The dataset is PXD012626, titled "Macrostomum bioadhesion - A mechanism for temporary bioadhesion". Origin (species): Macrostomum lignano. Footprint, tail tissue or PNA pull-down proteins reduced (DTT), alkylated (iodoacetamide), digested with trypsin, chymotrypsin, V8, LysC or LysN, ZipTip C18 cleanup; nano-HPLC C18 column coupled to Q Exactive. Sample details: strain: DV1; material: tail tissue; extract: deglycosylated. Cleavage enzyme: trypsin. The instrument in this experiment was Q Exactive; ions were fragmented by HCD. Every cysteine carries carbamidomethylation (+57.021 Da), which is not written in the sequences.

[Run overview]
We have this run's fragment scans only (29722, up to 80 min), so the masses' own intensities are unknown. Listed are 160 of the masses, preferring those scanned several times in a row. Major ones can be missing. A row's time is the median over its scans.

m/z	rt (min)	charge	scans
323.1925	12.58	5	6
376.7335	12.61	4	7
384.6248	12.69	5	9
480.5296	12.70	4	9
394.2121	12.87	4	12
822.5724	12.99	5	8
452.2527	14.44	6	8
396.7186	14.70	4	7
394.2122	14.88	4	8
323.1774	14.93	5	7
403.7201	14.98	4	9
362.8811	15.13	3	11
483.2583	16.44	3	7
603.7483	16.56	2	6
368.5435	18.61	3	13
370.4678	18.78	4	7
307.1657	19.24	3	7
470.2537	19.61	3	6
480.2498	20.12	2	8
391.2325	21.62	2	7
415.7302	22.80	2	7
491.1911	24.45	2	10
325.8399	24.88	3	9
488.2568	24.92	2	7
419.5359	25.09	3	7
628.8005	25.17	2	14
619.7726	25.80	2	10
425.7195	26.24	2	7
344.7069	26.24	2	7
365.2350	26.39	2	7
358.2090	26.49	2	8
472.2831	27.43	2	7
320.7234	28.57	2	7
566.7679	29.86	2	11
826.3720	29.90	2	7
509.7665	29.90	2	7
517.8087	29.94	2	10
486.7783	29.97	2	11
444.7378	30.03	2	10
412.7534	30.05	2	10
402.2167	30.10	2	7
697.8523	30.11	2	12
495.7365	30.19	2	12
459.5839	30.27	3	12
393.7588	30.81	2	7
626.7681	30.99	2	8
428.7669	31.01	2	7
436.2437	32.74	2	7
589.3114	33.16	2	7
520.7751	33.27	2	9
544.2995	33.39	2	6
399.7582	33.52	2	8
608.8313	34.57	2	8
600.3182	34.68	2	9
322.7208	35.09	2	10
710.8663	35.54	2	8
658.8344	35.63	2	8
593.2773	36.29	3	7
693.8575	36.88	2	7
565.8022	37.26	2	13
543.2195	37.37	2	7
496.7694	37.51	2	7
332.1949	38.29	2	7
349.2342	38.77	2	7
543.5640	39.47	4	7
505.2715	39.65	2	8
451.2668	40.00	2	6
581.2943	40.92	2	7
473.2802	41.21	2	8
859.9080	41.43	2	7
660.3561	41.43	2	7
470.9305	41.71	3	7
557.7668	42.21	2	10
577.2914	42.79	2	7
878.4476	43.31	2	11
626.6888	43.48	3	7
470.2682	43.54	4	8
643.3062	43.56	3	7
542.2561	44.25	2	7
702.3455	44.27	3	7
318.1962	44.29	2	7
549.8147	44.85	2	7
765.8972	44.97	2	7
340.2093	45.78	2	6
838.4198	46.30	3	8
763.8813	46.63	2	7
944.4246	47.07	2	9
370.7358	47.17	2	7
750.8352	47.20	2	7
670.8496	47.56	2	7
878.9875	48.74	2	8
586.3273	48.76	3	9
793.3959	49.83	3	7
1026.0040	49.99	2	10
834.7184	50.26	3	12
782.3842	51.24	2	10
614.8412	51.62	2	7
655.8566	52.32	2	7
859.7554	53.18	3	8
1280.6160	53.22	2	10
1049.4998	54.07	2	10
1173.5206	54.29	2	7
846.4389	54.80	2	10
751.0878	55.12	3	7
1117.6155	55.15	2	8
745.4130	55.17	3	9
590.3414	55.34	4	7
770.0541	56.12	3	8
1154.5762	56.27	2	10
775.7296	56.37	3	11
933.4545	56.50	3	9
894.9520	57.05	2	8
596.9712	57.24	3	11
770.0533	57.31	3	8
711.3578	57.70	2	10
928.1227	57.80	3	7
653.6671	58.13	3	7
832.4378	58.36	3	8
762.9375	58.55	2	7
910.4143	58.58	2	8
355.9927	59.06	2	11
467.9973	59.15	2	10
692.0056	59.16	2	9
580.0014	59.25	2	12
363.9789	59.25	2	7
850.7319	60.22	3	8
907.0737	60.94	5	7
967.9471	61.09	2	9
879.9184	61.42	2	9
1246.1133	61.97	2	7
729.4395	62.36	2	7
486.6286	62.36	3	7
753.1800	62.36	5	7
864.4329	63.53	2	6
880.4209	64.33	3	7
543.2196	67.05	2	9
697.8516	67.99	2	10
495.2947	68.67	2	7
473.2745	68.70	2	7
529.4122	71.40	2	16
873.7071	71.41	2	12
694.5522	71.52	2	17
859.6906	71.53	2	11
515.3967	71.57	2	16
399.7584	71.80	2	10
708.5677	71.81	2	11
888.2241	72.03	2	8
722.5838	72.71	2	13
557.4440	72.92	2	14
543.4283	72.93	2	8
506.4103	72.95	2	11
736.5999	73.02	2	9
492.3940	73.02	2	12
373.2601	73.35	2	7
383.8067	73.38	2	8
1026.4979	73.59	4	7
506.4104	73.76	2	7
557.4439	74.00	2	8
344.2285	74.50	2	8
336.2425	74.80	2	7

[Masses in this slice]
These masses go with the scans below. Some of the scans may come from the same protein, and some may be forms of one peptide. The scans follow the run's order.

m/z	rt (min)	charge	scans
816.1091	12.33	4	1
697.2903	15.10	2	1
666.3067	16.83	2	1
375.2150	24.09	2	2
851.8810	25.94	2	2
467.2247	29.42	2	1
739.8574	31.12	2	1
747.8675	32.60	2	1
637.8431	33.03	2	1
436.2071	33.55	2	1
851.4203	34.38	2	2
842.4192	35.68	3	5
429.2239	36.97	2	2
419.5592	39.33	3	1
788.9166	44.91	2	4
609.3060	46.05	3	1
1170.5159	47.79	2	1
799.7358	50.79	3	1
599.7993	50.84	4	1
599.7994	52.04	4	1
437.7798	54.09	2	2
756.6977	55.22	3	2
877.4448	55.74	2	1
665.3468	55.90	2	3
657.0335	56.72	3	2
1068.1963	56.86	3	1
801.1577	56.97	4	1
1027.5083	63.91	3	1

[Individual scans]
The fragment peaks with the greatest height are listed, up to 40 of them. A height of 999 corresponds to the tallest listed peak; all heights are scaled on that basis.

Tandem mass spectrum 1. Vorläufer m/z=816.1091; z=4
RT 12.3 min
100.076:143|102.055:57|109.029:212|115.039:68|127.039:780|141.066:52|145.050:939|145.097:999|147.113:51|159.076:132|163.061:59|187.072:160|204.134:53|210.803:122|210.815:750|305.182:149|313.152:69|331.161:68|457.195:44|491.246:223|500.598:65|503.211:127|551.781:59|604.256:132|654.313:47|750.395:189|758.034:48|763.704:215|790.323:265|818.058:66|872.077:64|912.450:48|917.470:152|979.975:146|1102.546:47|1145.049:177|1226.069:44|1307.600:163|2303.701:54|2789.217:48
Best candidate: none found

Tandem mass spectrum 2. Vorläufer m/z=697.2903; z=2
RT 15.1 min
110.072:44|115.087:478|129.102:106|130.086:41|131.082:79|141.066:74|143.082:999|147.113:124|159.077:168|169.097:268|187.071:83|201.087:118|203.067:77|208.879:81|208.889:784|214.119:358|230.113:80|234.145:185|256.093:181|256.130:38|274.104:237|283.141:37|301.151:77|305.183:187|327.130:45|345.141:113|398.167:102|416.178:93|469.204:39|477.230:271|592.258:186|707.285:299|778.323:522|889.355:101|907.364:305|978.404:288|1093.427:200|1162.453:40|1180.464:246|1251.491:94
Best candidate: AAASDAEADDGDASK
Reliability: 0.99
Marked peaks: 147.11: y1; 234.15: y2; 305.18: y3; 477.23: y5; 592.26: y6; 707.29: y7; 778.32: y8; 907.36: y9; 978.40: y10; 1093.43: y11; 1180.46: y12; 1251.49: y13; 143.08: b2; 214.12: b3; 301.15: b4; 416.18: b5; 129.10: y1-H2O; 130.09: y1-NH3; 345.14: y7-H2O^2+; 889.36: y9-H2O; 1162.45: y12-H2O; 283.14: b4-H2O; 398.17: b5-H2O; 469.20: b6-H2O; 115.09: a2; 131.08: int. AS-CO; 141.07: int. AS-H2O; 159.08: int. AS; 187.07: int. DA; 201.09: int. AE; 203.07: int. SD; 230.11: int. AAS; 256.09: int. ASD-H2O; 274.10: int. ASD

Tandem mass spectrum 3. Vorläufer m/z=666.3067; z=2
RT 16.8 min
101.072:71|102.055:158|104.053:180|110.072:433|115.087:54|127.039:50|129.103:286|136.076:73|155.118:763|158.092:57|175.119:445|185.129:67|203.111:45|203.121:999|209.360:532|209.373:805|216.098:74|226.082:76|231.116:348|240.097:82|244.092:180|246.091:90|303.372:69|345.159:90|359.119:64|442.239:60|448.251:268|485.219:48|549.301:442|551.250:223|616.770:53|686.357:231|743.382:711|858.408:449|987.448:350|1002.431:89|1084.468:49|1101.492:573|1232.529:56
Best candidate: VMNEDGHTSSVR
Reliability: 0.99
Marked peaks: 175.12: y1; 448.25: y4; 549.30: y5; 686.36: y6; 743.38: y7; 858.41: y8; 987.45: y9; 1101.49: y10; 551.25: y10^2+; 1232.53: y11; 616.77: y11^2+; 231.12: b2; 345.16: b3; 158.09: y1-NH3; 485.22: y9-H2O^2+; 1084.47: y10-NH3; 203.12: a2; 216.10: int. NE-CO; 226.08: int. NE-H2O; 244.09: int. NE; 246.09: int. MN; 359.12: int. NED; 102.06: E immonium; 104.05: M immonium; 110.07: H immonium

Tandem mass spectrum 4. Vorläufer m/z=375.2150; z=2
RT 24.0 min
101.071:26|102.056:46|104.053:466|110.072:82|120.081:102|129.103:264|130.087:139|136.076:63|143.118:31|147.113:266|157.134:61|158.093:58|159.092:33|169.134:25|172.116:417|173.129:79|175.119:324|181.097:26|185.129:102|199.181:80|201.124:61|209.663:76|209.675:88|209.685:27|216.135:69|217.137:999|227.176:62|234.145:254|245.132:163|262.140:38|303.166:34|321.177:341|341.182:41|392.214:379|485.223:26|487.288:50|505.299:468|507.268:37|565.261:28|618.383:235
Best candidate: MLIASSK
Reliability: 0.99
Marked peaks: 147.11: y1; 234.15: y2; 321.18: y3; 392.21: y4; 505.30: y5; 618.38: y6; 245.13: b2; 129.10: y1-H2O; 130.09: y1-NH3; 216.14: y2-H2O; 303.17: y3-H2O; 487.29: y5-H2O; 217.14: a2; 157.13: int. IA-CO; 185.13: int. IA; 199.18: int. LI-CO; 227.18: int. LI; 104.05: M immonium

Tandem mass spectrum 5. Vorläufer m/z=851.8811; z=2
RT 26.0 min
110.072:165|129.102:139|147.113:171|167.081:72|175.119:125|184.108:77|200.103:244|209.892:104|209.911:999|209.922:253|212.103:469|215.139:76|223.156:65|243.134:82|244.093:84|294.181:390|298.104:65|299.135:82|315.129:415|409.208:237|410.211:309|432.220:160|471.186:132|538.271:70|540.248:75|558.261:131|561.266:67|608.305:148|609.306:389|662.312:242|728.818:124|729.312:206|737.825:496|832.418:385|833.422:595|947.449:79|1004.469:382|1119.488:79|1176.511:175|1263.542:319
Best candidate: LDPNSGDGDGITEQER
Reliability: 0.99
Marked peaks: 175.12: y1; 432.22: y3; 561.27: y4; 662.31: y5; 832.42: y7; 947.45: y8; 1004.47: y9; 1119.49: y10; 1176.51: y11; 1263.54: y12; 737.83: y14^2+; 728.82: y14-H2O^2+; 729.31: y14-NH3^2+; 299.14: int. PNS; 471.19: int. PNSGD

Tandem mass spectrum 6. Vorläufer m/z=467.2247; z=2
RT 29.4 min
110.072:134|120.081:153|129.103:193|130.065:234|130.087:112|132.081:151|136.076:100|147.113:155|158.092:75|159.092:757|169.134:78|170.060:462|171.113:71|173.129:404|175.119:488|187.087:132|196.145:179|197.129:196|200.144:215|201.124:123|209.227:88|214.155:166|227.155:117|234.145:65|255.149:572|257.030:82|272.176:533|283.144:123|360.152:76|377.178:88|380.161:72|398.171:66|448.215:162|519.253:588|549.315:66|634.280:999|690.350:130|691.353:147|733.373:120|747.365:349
Best candidate: WLDAASDR
Reliability: 0.99
Marked peaks: 175.12: y1; 377.18: y3; 448.22: y4; 519.25: y5; 634.28: y6; 747.37: y7; 158.09: y1-NH3; 360.15: y3-NH3; 272.18: a2; 159.09: W immonium

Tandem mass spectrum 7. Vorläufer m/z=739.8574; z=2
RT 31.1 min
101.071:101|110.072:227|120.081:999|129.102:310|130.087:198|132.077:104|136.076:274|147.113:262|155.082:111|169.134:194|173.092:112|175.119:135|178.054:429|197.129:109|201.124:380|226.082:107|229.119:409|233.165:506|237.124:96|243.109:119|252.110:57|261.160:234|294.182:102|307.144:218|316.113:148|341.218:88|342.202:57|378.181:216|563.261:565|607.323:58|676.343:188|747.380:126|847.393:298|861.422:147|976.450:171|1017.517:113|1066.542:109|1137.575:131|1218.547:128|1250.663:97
Best candidate: FLNQDNAIGQACK
Reliability: 0.99
Marked peaks: 147.11: y1; 307.14: y2; 378.18: y3; 563.26: y5; 676.34: y6; 747.38: y7; 861.42: y8; 976.45: y9; 1218.55: y11; 261.16: b2; 129.10: y1-H2O; 130.09: y1-NH3; 233.17: a2; 243.11: int. NQ; 101.07: Q immonium; 120.08: F immonium
Apparently also in the isolation window: EVIATDKEEVAFK [z=2] - 229.12: b2; 294.18: y2; 342.20: b3; 1066.54: y9; 1137.58: y10; 1250.66: y11

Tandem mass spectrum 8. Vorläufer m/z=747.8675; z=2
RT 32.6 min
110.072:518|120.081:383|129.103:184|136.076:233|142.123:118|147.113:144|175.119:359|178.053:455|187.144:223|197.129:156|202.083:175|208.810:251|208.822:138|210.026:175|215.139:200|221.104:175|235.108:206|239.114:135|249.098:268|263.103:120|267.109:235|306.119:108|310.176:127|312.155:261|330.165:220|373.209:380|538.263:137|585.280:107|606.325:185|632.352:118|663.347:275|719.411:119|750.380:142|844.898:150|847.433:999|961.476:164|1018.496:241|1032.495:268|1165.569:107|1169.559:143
Best candidate: LTDFGNPSGPAQYK
Reliability: 0.99
Marked peaks: 147.11: y1; 310.18: y2; 606.33: y5; 663.35: y6; 750.38: y7; 847.43: y8; 961.48: y9; 1018.50: y10; 1165.57: y11; 215.14: b2; 330.17: b3; 129.10: y1-H2O; 197.13: b2-H2O; 312.16: b3-H2O; 187.14: a2; 235.11: int. DF-CO; 263.10: int. DF; 538.26: int. PSGPAQ; 120.08: F immonium; 136.08: Y immonium

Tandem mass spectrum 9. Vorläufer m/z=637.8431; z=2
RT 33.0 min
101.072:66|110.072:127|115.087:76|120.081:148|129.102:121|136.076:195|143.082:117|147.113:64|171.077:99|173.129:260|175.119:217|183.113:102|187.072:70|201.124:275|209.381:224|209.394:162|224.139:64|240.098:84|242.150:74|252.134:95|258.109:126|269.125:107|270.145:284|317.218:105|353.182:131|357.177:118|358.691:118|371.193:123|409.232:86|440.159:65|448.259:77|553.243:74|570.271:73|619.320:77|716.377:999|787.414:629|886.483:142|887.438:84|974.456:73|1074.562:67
Best candidate: LSSTVAPGNMGLK
Reliability: 0.99
Marked peaks: 147.11: y1; 317.22: y3; 448.26: y4; 619.32: y6; 716.38: y7; 358.69: y7^2+; 787.41: y8; 886.48: y9; 1074.56: y11; 201.12: b2; 129.10: y1-H2O; 183.11: b2-H2O; 270.15: b3-H2O; 371.19: b4-H2O; 173.13: a2; 269.13: int. PGN; 570.27: int. PGNMGL

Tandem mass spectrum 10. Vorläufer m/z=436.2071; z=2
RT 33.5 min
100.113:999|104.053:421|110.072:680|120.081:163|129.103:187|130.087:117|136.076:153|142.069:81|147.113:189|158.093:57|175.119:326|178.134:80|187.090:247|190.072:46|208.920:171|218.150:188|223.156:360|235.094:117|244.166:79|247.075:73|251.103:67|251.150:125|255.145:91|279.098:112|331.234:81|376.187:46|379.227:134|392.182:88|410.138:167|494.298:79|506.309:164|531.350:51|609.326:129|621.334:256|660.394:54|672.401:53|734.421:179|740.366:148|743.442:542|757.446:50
Best candidate: MMDYLAK
Reliability: 0.99
Marked peaks: 147.11: y1; 218.15: y2; 331.23: y3; 494.30: y4; 609.33: y5; 740.37: y6; 129.10: y1-H2O; 130.09: y1-NH3; 235.09: a2; 392.18: int. DYL; 410.14: int. MDY; 104.05: M immonium; 136.08: Y immonium

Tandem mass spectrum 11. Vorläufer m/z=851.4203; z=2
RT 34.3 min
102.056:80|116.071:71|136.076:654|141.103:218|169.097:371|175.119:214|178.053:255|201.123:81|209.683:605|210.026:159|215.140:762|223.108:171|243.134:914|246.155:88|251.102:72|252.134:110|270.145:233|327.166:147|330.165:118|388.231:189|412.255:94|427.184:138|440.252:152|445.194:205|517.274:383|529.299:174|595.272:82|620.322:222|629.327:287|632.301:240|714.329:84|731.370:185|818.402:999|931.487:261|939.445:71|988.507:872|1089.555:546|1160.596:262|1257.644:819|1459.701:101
Best candidate: LESDPATGISVDEAAAR
Reliability: 0.99
Marked peaks: 175.12: y1; 246.16: y2; 388.23: y4; 517.27: y5; 632.30: y6; 731.37: y7; 818.40: y8; 931.49: y9; 988.51: y10; 1089.56: y11; 1160.60: y12; 1257.64: y13; 629.33: y13^2+; 1459.70: y15; 243.13: b2; 330.17: b3; 445.19: b4; 714.33: b7; 620.32: y13-H2O^2+; 427.18: b4-H2O; 595.27: b6-H2O; 215.14: a2; 141.10: int. PA-CO; 169.10: int. PA; 201.12: int. IS; 252.13: int. PAT-H2O; 270.15: int. PAT; 327.17: int. PATG; 440.25: int. PATGI; 102.06: E immonium

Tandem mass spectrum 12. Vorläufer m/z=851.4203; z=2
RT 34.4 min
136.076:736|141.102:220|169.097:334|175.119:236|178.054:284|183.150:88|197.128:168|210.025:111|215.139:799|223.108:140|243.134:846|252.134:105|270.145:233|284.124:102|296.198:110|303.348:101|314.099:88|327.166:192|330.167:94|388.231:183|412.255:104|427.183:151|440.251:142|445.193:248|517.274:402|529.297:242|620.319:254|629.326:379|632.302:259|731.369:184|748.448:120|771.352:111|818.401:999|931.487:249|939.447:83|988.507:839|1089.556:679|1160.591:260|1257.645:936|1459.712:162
The same precursor as scan 11 and at about the same time. The peaks in common include that scan's y8, y9, y10, y11, y12, y13, y13^2+ and y15.
Best candidate: LESDPATGISVDEAAAR
Reliability: 0.99
Marked peaks: 175.12: y1; 388.23: y4; 517.27: y5; 632.30: y6; 731.37: y7; 818.40: y8; 931.49: y9; 988.51: y10; 1089.56: y11; 1160.59: y12; 1257.65: y13; 629.33: y13^2+; 1459.71: y15; 243.13: b2; 330.17: b3; 445.19: b4; 771.35: b8; 620.32: y13-H2O^2+; 427.18: b4-H2O; 215.14: a2; 141.10: int. PA-CO; 169.10: int. PA; 252.13: int. PAT-H2O; 270.15: int. PAT; 284.12: int. DPA; 327.17: int. PATG; 440.25: int. PATGI

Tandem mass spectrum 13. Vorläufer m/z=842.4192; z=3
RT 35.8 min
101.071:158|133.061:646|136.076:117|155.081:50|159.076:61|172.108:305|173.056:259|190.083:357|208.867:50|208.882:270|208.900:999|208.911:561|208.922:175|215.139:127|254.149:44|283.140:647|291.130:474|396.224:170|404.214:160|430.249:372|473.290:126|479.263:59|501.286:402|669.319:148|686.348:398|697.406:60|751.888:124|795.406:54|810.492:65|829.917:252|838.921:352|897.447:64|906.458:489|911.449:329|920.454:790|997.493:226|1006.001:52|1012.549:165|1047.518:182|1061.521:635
Best candidate: no peptide assigned

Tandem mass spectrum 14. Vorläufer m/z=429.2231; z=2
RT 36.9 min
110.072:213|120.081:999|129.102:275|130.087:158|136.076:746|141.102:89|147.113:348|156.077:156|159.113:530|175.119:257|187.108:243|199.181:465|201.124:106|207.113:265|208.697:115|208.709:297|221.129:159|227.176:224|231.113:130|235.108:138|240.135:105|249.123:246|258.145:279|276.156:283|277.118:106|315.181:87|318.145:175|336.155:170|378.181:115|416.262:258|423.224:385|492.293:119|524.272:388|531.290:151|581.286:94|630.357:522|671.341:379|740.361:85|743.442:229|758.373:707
Best candidate: VSFTFEK
Reliability: 0.99
Marked peaks: 147.11: y1; 276.16: y2; 423.22: y3; 524.27: y4; 671.34: y5; 758.37: y6; 187.11: b2; 129.10: y1-H2O; 130.09: y1-NH3; 258.15: y2-H2O; 740.36: y6-H2O; 159.11: a2; 207.11: int. SF-CO; 221.13: int. FT-CO; 231.11: int. FT-H2O; 235.11: int. SF; 249.12: int. FT; 277.12: int. FE; 318.15: int. SFT-H2O; 336.16: int. SFT; 120.08: F immonium

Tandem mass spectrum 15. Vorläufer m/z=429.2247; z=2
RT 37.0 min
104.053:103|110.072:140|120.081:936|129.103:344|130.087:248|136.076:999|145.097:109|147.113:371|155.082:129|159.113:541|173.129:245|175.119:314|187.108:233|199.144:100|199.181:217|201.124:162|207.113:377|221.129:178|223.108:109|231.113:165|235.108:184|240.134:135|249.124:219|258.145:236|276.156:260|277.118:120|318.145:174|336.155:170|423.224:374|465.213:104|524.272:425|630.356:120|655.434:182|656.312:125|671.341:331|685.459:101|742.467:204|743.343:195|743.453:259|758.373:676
Same precursor as scan 14 and at about the same time. Shared peaks include that scan's b2, y1, y2, y3, y4, y5 and y6.
Best candidate: VSFTFEK
Reliability: 0.99
Marked peaks: 147.11: y1; 276.16: y2; 423.22: y3; 524.27: y4; 671.34: y5; 758.37: y6; 187.11: b2; 129.10: y1-H2O; 130.09: y1-NH3; 258.15: y2-H2O; 159.11: a2; 207.11: int. SF-CO; 221.13: int. FT-CO; 231.11: int. FT-H2O; 235.11: int. SF; 249.12: int. FT; 277.12: int. FE; 318.15: int. SFT-H2O; 336.16: int. SFT; 120.08: F immonium

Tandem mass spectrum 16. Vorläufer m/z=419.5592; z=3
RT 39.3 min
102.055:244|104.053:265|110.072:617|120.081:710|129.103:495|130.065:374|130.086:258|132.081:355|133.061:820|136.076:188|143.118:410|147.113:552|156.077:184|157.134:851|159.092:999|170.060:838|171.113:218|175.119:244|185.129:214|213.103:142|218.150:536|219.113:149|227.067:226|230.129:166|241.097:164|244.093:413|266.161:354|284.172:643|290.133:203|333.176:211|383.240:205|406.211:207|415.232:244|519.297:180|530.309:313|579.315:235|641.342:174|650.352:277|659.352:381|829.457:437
Best candidate: DQALGLEFVHK
Reliability: 0.99
Marked peaks: 147.11: y1; 284.17: y2; 383.24: y3; 530.31: y4; 659.35: y5; 829.46: y7; 415.23: y7^2+; 244.09: b2; 129.10: y1-H2O; 130.09: y1-NH3; 266.16: y2-H2O; 641.34: y5-H2O; 227.07: b2-NH3; 102.06: E immonium; 110.07: H immonium; 120.08: F immonium

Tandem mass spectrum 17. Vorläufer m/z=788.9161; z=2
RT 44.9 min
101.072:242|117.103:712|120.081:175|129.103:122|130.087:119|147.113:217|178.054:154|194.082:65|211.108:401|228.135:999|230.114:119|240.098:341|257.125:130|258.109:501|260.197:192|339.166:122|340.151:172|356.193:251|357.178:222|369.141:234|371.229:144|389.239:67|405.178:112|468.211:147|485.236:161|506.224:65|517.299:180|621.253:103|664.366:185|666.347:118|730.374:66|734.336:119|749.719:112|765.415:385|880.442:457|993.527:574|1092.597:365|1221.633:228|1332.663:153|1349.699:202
Best candidate: VQQEVLDTFQEIK
Reliability: 0.99
Marked peaks: 147.11: y1; 260.20: y2; 389.24: y3; 517.30: y4; 664.37: y5; 765.42: y6; 880.44: y7; 993.53: y8; 1092.60: y9; 1221.63: y10; 1349.70: y11; 228.14: b2; 356.19: b3; 485.24: b4; 129.10: y1-H2O; 130.09: y1-NH3; 371.23: y3-H2O; 1332.66: y11-NH3; 666.35: y11-H2O^2+; 730.37: y12-H2O^2+; 211.11: b2-NH3; 339.17: b3-NH3; 468.21: b4-NH3; 230.11: int. QE-CO; 240.10: int. QE-H2O; 257.13: int. QQ; 258.11: int. QE; 357.18: int. QEV; 405.18: int. FQE; 506.22: int. TFQE; 101.07: Q immonium; 120.08: F immonium

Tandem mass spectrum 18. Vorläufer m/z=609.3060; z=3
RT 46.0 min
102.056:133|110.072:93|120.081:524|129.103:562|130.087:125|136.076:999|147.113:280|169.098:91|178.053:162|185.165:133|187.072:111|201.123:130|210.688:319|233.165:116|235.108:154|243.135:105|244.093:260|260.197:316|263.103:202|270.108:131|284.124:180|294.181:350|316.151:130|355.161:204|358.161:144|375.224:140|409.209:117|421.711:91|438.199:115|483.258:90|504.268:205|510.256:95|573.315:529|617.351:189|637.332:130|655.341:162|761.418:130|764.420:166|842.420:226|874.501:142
Best candidate: KAPADATYNEFIEDLK as its M+1 isotope
Reliability: 0.98
Marked peaks: 147.11: y1; 260.20: y2; 375.22: y3; 504.27: y4; 617.35: y5; 764.42: y6; 483.26: b5; 655.34: b7; 129.10: y1-H2O; 130.09: y1-NH3; 637.33: b7-H2O; 284.12: int. PAD; 355.16: int. APAD; 358.16: int. IED; 102.06: E immonium; 120.08: F immonium; 136.08: Y immonium

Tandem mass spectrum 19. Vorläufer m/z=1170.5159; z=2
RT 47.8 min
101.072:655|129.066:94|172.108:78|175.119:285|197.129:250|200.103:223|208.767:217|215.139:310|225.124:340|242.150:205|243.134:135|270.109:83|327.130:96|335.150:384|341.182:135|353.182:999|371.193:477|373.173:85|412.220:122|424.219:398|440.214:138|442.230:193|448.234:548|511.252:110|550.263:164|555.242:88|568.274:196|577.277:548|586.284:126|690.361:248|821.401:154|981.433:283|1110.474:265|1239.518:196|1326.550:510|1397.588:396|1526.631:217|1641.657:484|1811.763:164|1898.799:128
Best candidate: ELQASGIDEASEECMLELCR
Reliability: 0.99
Marked peaks: 175.12: y1; 335.15: y2; 448.23: y3; 577.28: y4; 690.36: y5; 821.40: y6; 981.43: y7; 1110.47: y8; 1239.52: y9; 1326.55: y10; 1397.59: y11; 1526.63: y12; 1641.66: y13; 1811.76: y15; 1898.80: y16; 243.13: b2; 371.19: b3; 442.23: b4; 586.28: b6; 225.12: b2-H2O; 353.18: b3-H2O; 424.22: b4-H2O; 511.25: b5-H2O; 568.27: b6-H2O; 215.14: a2; 172.11: int. QA-CO; 200.10: int. QA; 242.15: int. LQ; 373.17: int. SGID; 101.07: Q immonium

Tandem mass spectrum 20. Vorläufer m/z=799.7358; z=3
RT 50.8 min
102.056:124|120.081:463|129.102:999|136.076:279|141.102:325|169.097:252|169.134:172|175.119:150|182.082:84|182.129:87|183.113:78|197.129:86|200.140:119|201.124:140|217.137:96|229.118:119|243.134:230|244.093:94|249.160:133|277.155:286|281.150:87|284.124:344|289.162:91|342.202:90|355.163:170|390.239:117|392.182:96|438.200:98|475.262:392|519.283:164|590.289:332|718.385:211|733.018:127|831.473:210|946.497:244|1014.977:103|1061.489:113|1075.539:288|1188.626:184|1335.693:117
Best candidate: KAPADATYNEFIEDLKDSVNR as its M+1 isotope
Reliability: 0.99
Marked peaks: 175.12: y1; 289.16: y2; 475.26: y4; 590.29: y5; 718.39: y6; 831.47: y7; 946.50: y8; 1075.54: y9; 1188.63: y10; 1335.69: y11; 1014.98: y17^2+; 733.02: y19^3+; 200.14: b2; 1061.49: b10; 182.13: b2-H2O; 183.11: b2-NH3; 141.10: int. AP-CO; 169.10: int. AP; 201.12: int. DL-CO; 229.12: int. DL; 243.13: int. IE; 244.09: int. NE; 284.12: int. PAD; 355.16: int. APAD; 102.06: E immonium; 120.08: F immonium; 136.08: Y immonium

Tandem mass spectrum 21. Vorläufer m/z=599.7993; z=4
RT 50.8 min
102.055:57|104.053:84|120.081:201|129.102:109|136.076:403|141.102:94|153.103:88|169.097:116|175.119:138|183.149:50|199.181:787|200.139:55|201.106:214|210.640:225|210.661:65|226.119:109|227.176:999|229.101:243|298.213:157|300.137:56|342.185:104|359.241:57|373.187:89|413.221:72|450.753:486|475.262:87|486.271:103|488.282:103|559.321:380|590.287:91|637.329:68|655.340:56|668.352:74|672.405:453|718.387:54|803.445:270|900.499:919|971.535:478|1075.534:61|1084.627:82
Best candidate: KAPADATYNEFIEDLKDSVNR
Reliability: 0.90
Marked peaks: 175.12: y1; 475.26: y4; 590.29: y5; 718.39: y6; 1075.53: y9; 668.35: y11^2+; 200.14: b2; 655.34: b7; 637.33: b7-H2O; 102.06: E immonium; 120.08: F immonium; 136.08: Y immonium
Apparently also in the isolation window: ILAPMLAEAIR [z=2] - 227.18: b2; 298.21: b3; 359.24: y3; 488.28: y4; 559.32: y5; 672.41: y6; 803.45: y7; 900.50: y8; 971.54: y9

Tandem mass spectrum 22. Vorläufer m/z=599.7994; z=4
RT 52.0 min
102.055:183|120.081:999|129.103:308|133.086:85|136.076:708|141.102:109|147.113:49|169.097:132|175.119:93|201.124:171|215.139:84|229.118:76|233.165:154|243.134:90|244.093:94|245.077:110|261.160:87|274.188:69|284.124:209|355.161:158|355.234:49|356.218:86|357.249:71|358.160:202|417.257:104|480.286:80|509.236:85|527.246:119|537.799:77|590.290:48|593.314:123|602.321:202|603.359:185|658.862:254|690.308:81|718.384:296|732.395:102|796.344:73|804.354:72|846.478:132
Best candidate: APADATYNEFIEDLKDSVNRK
Reliability: 0.99
Marked peaks: 147.11: y1; 417.26: y3; 603.36: y5; 718.38: y6; 846.48: y7; 480.29: y8^2+; 537.80: y9^2+; 602.32: y10^2+; 658.86: y11^2+; 732.40: y12^2+; 169.10: b2; 355.16: b4; 527.25: b6; 690.31: b7; 804.35: b8; 129.10: y1-H2O; 593.31: y10-H2O^2+; 509.24: b6-H2O; 141.10: a2; 201.12: int. DL-CO; 215.14: int. IE-CO; 229.12: int. DL; 233.17: int. FI-CO; 243.13: int. IE; 244.09: int. NE; 245.08: int. ED; 261.16: int. FI; 284.12: int. PAD; 358.16: int. IED; 102.06: E immonium; 120.08: F immonium; 136.08: Y immonium

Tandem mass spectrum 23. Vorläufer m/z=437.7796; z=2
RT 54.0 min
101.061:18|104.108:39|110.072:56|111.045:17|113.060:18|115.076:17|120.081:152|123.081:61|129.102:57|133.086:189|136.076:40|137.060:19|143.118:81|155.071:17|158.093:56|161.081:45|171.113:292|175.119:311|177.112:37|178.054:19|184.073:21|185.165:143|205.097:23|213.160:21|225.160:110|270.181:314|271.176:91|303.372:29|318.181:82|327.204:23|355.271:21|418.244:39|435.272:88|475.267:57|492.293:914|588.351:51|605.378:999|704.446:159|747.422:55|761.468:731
Best candidate: LGVLGFLR
Reliability: 0.99
Marked peaks: 175.12: y1; 435.27: y3; 492.29: y4; 605.38: y5; 704.45: y6; 761.47: y7; 171.11: b2; 270.18: b3; 158.09: y1-NH3; 271.18: y2-NH3; 418.24: y3-NH3; 475.27: y4-NH3; 588.35: y5-NH3; 143.12: a2; 185.17: int. VL-CO; 205.10: int. GF; 213.16: int. VL; 318.18: int. LGF; 327.20: int. GVLG; 120.08: F immonium

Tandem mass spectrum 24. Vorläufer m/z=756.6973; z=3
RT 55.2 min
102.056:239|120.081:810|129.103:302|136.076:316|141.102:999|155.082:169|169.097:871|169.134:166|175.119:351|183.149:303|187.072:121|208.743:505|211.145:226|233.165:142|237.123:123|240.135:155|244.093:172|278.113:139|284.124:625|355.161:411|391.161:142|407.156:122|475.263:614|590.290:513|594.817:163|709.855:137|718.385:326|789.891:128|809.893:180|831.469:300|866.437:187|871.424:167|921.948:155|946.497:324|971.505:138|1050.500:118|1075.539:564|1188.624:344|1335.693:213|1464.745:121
Compared with scan 21, this peptide measures about 128.10 Da lighter. Shared peaks include that scan's y1, y4, y5, y6 and y9.
Best candidate: APADATYNEFIEDLKDSVNR
Reliability: 0.99
Marked peaks: 175.12: y1; 475.26: y4; 590.29: y5; 718.39: y6; 831.47: y7; 946.50: y8; 1075.54: y9; 1188.62: y10; 594.82: y10^2+; 1335.69: y11; 1464.75: y12; 789.89: y13^2+; 871.42: y14^2+; 921.95: y15^2+; 1050.50: y18^2+; 169.10: b2; 240.14: b3; 355.16: b4; 141.10: a2; 187.07: int. AD; 244.09: int. NE; 278.11: int. YN; 284.12: int. PAD; 391.16: int. NEF; 407.16: int. YNE; 102.06: E immonium; 120.08: F immonium; 136.08: Y immonium

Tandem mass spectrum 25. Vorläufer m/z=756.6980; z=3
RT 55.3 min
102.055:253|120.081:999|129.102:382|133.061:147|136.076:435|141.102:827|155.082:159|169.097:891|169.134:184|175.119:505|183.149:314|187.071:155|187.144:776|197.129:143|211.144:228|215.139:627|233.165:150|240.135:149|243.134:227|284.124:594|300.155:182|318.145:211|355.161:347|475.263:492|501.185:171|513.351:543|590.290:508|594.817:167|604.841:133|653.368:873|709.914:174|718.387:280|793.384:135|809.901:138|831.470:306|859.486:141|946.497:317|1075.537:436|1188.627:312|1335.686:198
The same precursor as scan 24 and at about the same time. The peaks in common include scan 24's y5, y6, y7, y8, y9, y10, y10^2+ and y11.
Best candidate: APADATYNEFIEDLKDSVNR
Reliability: 0.99
Marked peaks: 175.12: y1; 475.26: y4; 590.29: y5; 718.39: y6; 831.47: y7; 946.50: y8; 1075.54: y9; 1188.63: y10; 594.82: y10^2+; 1335.69: y11; 169.10: b2; 240.14: b3; 355.16: b4; 141.10: a2; 187.07: int. AD; 215.14: int. IE-CO; 243.13: int. IE; 284.12: int. PAD; 102.06: E immonium; 120.08: F immonium; 136.08: Y immonium

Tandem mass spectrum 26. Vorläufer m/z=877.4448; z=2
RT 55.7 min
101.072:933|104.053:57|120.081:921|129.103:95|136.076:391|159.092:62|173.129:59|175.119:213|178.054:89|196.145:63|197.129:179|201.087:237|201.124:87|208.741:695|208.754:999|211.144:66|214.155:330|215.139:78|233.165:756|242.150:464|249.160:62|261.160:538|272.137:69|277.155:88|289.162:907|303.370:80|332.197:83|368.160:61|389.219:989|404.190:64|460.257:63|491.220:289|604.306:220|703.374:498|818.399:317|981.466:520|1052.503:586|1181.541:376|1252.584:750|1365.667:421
Best candidate: FLQIAEAYDVLSDNR
Reliability: 0.99
Marked peaks: 175.12: y1; 289.16: y2; 404.19: y3; 491.22: y4; 604.31: y5; 703.37: y6; 818.40: y7; 981.47: y8; 1052.50: y9; 1181.54: y10; 1252.58: y11; 1365.67: y12; 261.16: b2; 389.22: b3; 272.14: y2-NH3; 233.17: a2; 173.13: int. LS-CO; 201.09: int. AE; 201.12: int. LS; 214.16: int. LQ-CO; 242.15: int. LQ; 101.07: Q immonium; 120.08: F immonium; 136.08: Y immonium

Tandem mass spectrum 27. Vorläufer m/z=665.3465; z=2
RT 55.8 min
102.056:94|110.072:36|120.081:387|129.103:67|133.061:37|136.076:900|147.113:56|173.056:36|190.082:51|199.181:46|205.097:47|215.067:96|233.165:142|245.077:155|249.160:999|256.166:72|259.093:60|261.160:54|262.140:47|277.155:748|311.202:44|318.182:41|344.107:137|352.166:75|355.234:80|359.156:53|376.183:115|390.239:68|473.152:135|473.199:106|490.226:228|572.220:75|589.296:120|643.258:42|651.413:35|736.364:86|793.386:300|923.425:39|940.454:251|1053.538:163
Best candidate: YLLFGFVNNDK
Reliability: 0.99
Marked peaks: 147.11: y1; 262.14: y2; 376.18: y3; 490.23: y4; 589.30: y5; 736.36: y6; 793.39: y7; 940.45: y8; 1053.54: y9; 277.16: b2; 390.24: b3; 129.10: y1-H2O; 359.16: y3-NH3; 473.20: y4-NH3; 923.43: y8-NH3; 249.16: a2; 205.10: int. FG; 233.17: int. LF-CO; 261.16: int. LF; 318.18: int. LFG; 352.17: int. FGF; 120.08: F immonium; 136.08: Y immonium

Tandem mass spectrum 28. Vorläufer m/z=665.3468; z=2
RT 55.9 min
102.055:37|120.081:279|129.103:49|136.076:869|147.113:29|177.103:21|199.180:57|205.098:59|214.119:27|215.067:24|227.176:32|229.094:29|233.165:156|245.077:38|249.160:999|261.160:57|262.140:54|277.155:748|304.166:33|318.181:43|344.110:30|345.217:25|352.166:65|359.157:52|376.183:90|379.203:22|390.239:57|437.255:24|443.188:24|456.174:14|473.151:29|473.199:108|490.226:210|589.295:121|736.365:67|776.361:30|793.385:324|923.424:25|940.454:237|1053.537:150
The same precursor as scan 27 and at about the same time. Shared peaks include that scan's y2, y3, y4, y5, y6, y7, y8 and y9.
Best candidate: YLLFGFVNNDK
Reliability: 0.99
Marked peaks: 147.11: y1; 262.14: y2; 376.18: y3; 490.23: y4; 589.30: y5; 736.37: y6; 793.39: y7; 940.45: y8; 1053.54: y9; 277.16: b2; 390.24: b3; 129.10: y1-H2O; 359.16: y3-NH3; 473.20: y4-NH3; 776.36: y7-NH3; 923.42: y8-NH3; 249.16: a2; 177.10: int. FG-CO; 199.18: int. LL-CO; 205.10: int. FG; 214.12: int. VN; 227.18: int. LL; 229.09: int. NN; 233.17: int. LF-CO; 261.16: int. LF; 304.17: int. GFV; 318.18: int. LFG; 352.17: int. FGF; 443.19: int. VNND; 120.08: F immonium; 136.08: Y immonium

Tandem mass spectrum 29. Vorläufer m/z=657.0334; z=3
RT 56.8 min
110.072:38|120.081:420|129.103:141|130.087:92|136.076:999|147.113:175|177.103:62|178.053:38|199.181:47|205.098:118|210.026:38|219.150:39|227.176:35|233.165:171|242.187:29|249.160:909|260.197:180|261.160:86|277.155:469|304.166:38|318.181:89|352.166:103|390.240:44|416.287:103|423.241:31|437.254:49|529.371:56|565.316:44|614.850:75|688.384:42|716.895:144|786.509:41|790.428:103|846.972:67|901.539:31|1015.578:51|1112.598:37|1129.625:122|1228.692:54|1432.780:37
Relative to scan 28, this peptide measures about 639.40 Da heavier. Shared peaks include that scan's b2, b3 and y1. Moved by the same mass: that scan's y2 to 901.54 (y8 here), y3 to 1015.58 (y9 here), y4 to 1129.63 (y10 here), y5 to 1228.69 (y11 here), y7 to 1432.78 (y13 here).
Best candidate: YLLFGFVNNDKEIGVLK
Reliability: 0.99
Marked peaks: 147.11: y1; 260.20: y2; 416.29: y4; 529.37: y5; 786.51: y7; 901.54: y8; 1015.58: y9; 1129.63: y10; 565.32: y10^2+; 1228.69: y11; 614.85: y11^2+; 688.38: y12^2+; 1432.78: y13; 716.90: y13^2+; 790.43: y14^2+; 846.97: y15^2+; 277.16: b2; 390.24: b3; 129.10: y1-H2O; 130.09: y1-NH3; 242.19: y2-H2O; 1112.60: y10-NH3; 249.16: a2; 177.10: int. FG-CO; 199.18: int. LL-CO; 205.10: int. FG; 227.18: int. LL; 233.17: int. LF-CO; 261.16: int. LF; 304.17: int. GFV; 318.18: int. LFG; 352.17: int. FGF; 120.08: F immonium; 136.08: Y immonium

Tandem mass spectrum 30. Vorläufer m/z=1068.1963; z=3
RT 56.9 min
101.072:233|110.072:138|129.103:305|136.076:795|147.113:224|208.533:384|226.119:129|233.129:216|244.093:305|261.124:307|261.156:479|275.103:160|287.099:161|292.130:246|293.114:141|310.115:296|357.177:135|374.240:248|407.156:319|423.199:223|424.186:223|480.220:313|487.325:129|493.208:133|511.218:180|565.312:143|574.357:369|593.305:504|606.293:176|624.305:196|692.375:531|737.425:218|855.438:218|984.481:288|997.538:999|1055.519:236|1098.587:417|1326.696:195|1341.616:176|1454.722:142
Best candidate: AAQDAVDKIDEVQTEIDKLN[Deamidated]ESASEEILK
Reliability: 0.30
Other candidates: AAQDAVDKIDEVQ[Deamidated]TEIDKLNESASEEILK (prob. 0.10); AAQ[Deamidated]DAVDKIDEVQTEIDKLNESASEEILK (prob. 0.05)
Marked peaks, taking the likeliest candidate: 147.11: y1; 129.10: y1-H2O; 101.07: Q immonium

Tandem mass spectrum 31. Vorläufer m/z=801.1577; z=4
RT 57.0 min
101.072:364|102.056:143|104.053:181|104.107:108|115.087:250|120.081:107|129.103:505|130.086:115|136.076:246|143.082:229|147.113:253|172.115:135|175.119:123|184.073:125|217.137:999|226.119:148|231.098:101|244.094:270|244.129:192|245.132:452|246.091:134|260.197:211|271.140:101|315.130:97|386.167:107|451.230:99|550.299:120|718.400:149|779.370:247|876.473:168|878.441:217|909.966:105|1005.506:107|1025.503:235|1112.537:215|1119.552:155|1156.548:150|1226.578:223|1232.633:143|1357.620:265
Best candidate: AAQDAVDKIDEVQTEIDKLNESASEEILK
Reliability: 0.90
Marked peaks: 147.11: y1; 260.20: y2; 718.40: y6; 876.47: y8; 1005.51: y9; 1119.55: y10; 1232.63: y11; 909.97: y16^2+; 143.08: b2; 271.14: b3; 386.17: b4; 1156.55: b11; 129.10: y1-H2O; 130.09: y1-NH3; 115.09: a2; 315.13: int. AQD; 101.07: Q immonium; 102.06: E immonium
Apparently also in the isolation window: MIMNSFVNDVFER [z=2] - 175.12: y1; 245.13: b2; 451.23: y3; 550.30: y4; 779.37: y6; 878.44: y7; 1025.50: y8; 1112.54: y9; 1226.58: y10; 1357.62: y11

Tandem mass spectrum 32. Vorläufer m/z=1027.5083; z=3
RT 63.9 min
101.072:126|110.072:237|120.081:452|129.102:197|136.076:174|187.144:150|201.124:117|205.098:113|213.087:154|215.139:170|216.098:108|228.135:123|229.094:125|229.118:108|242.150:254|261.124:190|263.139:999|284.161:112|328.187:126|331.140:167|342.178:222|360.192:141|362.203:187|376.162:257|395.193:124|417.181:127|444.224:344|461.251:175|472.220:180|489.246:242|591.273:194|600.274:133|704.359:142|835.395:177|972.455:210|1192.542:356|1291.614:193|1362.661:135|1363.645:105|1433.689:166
Best candidate: FGGNLQTVTLMGLDAGAAAVGYHMLNDNTK as its M+1 isotope
Reliability: 0.90
Marked peaks: 362.20: y3; 591.27: y5; 704.36: y6; 835.40: y7; 972.46: y8; 1192.54: y10; 1291.61: y11; 1362.66: y12; 1433.69: y13; 205.10: b2; 376.16: b4; 489.25: b5; 129.10: y1-H2O; 472.22: b5-NH3; 600.27: b6-NH3; 461.25: a5; 187.14: int. TL-CO; 201.12: int. TV; 215.14: int. TL; 216.10: int. NT; 228.14: int. NL; 229.09: int. GGN; 229.12: int. LD; 242.15: int. LQ; 342.18: int. GGNL; 417.18: int. MGLD; 101.07: Q immonium; 110.07: H immonium; 120.08: F immonium; 136.08: Y immonium

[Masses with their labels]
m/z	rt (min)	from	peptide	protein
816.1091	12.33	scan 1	unknown	-
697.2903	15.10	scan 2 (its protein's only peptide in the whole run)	AAASDAEADDGDASK	Profilin (A0A1I8HXQ3) (rests on one peptide)
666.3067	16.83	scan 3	VMNEDGHTSSVR	Uncharacterized protein (A0A267F615)
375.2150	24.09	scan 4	MLIASSK	ADF-H domain-containing protein (A0A1I8J914)
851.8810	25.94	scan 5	LDPNSGDGDGITEQER	Uncharacterized protein (A0A267GGF7)
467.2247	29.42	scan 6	WLDAASDR	a variant or close relative of COesterase domain-containing protein (A0A1I8I8G1)
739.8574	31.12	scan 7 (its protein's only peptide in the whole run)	FLNQDNAIGQACK	Uncharacterized protein (A0A267G8C8) (rests on one peptide)
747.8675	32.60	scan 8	LTDFGNPSGPAQYK	COesterase domain-containing protein (A0A1I8I8G1)
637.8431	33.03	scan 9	LSSTVAPGNMGLK	COesterase domain-containing protein (A0A1I8I8G1)
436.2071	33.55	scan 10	MMDYLAK	COesterase domain-containing protein (A0A1I8I8G1)
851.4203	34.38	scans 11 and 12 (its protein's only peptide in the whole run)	LESDPATGISVDEAAAR	Sodium/potassium-transporting ATPase subunit alpha (A0A1I8GHK0) (rests on one peptide)
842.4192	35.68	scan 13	unknown	-
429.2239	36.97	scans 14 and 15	VSFTFEK	Uncharacterized protein (A0A267GGF7)
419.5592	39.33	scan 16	DQALGLEFVHK	COesterase domain-containing protein (A0A1I8I8G1)
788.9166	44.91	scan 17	VQQEVLDTFQEIK	ADF-H domain-containing protein (A0A1I8J914)
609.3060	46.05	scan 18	KAPADATYNEFIEDLK as its M+1 isotope	ADF-H domain-containing protein (A0A1I8J914)
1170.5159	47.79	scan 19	ELQASGIDEASEECMLELCR	ADF-H domain-containing protein (A0A1I8J914)
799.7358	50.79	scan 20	KAPADATYNEFIEDLKDSVNR as its M+1 isotope	ADF-H domain-containing protein (A0A1I8J914)
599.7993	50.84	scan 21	KAPADATYNEFIEDLKDSVNR	ADF-H domain-containing protein (A0A1I8J914)
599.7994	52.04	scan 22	APADATYNEFIEDLKDSVNRK	ADF-H domain-containing protein (A0A1I8J914)
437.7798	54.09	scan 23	LGVLGFLR	COesterase domain-containing protein (A0A1I8I8G1)
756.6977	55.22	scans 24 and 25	APADATYNEFIEDLKDSVNR	ADF-H domain-containing protein (A0A1I8J914)
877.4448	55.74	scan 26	FLQIAEAYDVLSDNR	Uncharacterized protein (A0A267F615)
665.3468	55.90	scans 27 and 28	YLLFGFVNNDK	ADF-H domain-containing protein (A0A1I8J914)
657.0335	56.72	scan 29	YLLFGFVNNDKEIGVLK	ADF-H domain-containing protein (A0A1I8J914)
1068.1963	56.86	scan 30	AAQDAVDKIDEVQTEIDKLN[Deamidated]ESASEEILK (only a guess)	Uncharacterized protein (A0A267GGF7), if the peptide is right
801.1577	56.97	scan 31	AAQDAVDKIDEVQTEIDKLNESASEEILK	Uncharacterized protein (A0A267GGF7)
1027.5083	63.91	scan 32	FGGNLQTVTLMGLDAGAAAVGYHMLNDNTK as its M+1 isotope	COesterase domain-containing protein (A0A1I8I8G1)

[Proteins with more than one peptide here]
- Scans 3 and 26: 2 peptides of Uncharacterized protein (BOX15_Mlig016125g1, A0A267F615). These scans cover residues 45-59 and 165-176 of its 315 residues.
- Scans 4, 17, 18, 19, 20, 21, 22, 24, 25, 27, 28 and 29: 9 peptides of ADF-H domain-containing protein (A0A1I8J914). These scans cover residues 11-23, 30-68, 107-113 and 126-145 of its 152 residues.
- Scans 5, 14, 15 and 31: 3 peptides of Uncharacterized protein (BOX15_Mlig010269g1, A0A267GGF7). These scans cover residues 9-53 and 122-128 of its 259 residues. Scan 30 may belong here too.
- Scans 6, 8, 9, 10, 16, 23 and 32: 7 peptides of COesterase domain-containing protein (A0A1I8I8G1) or of its close relatives.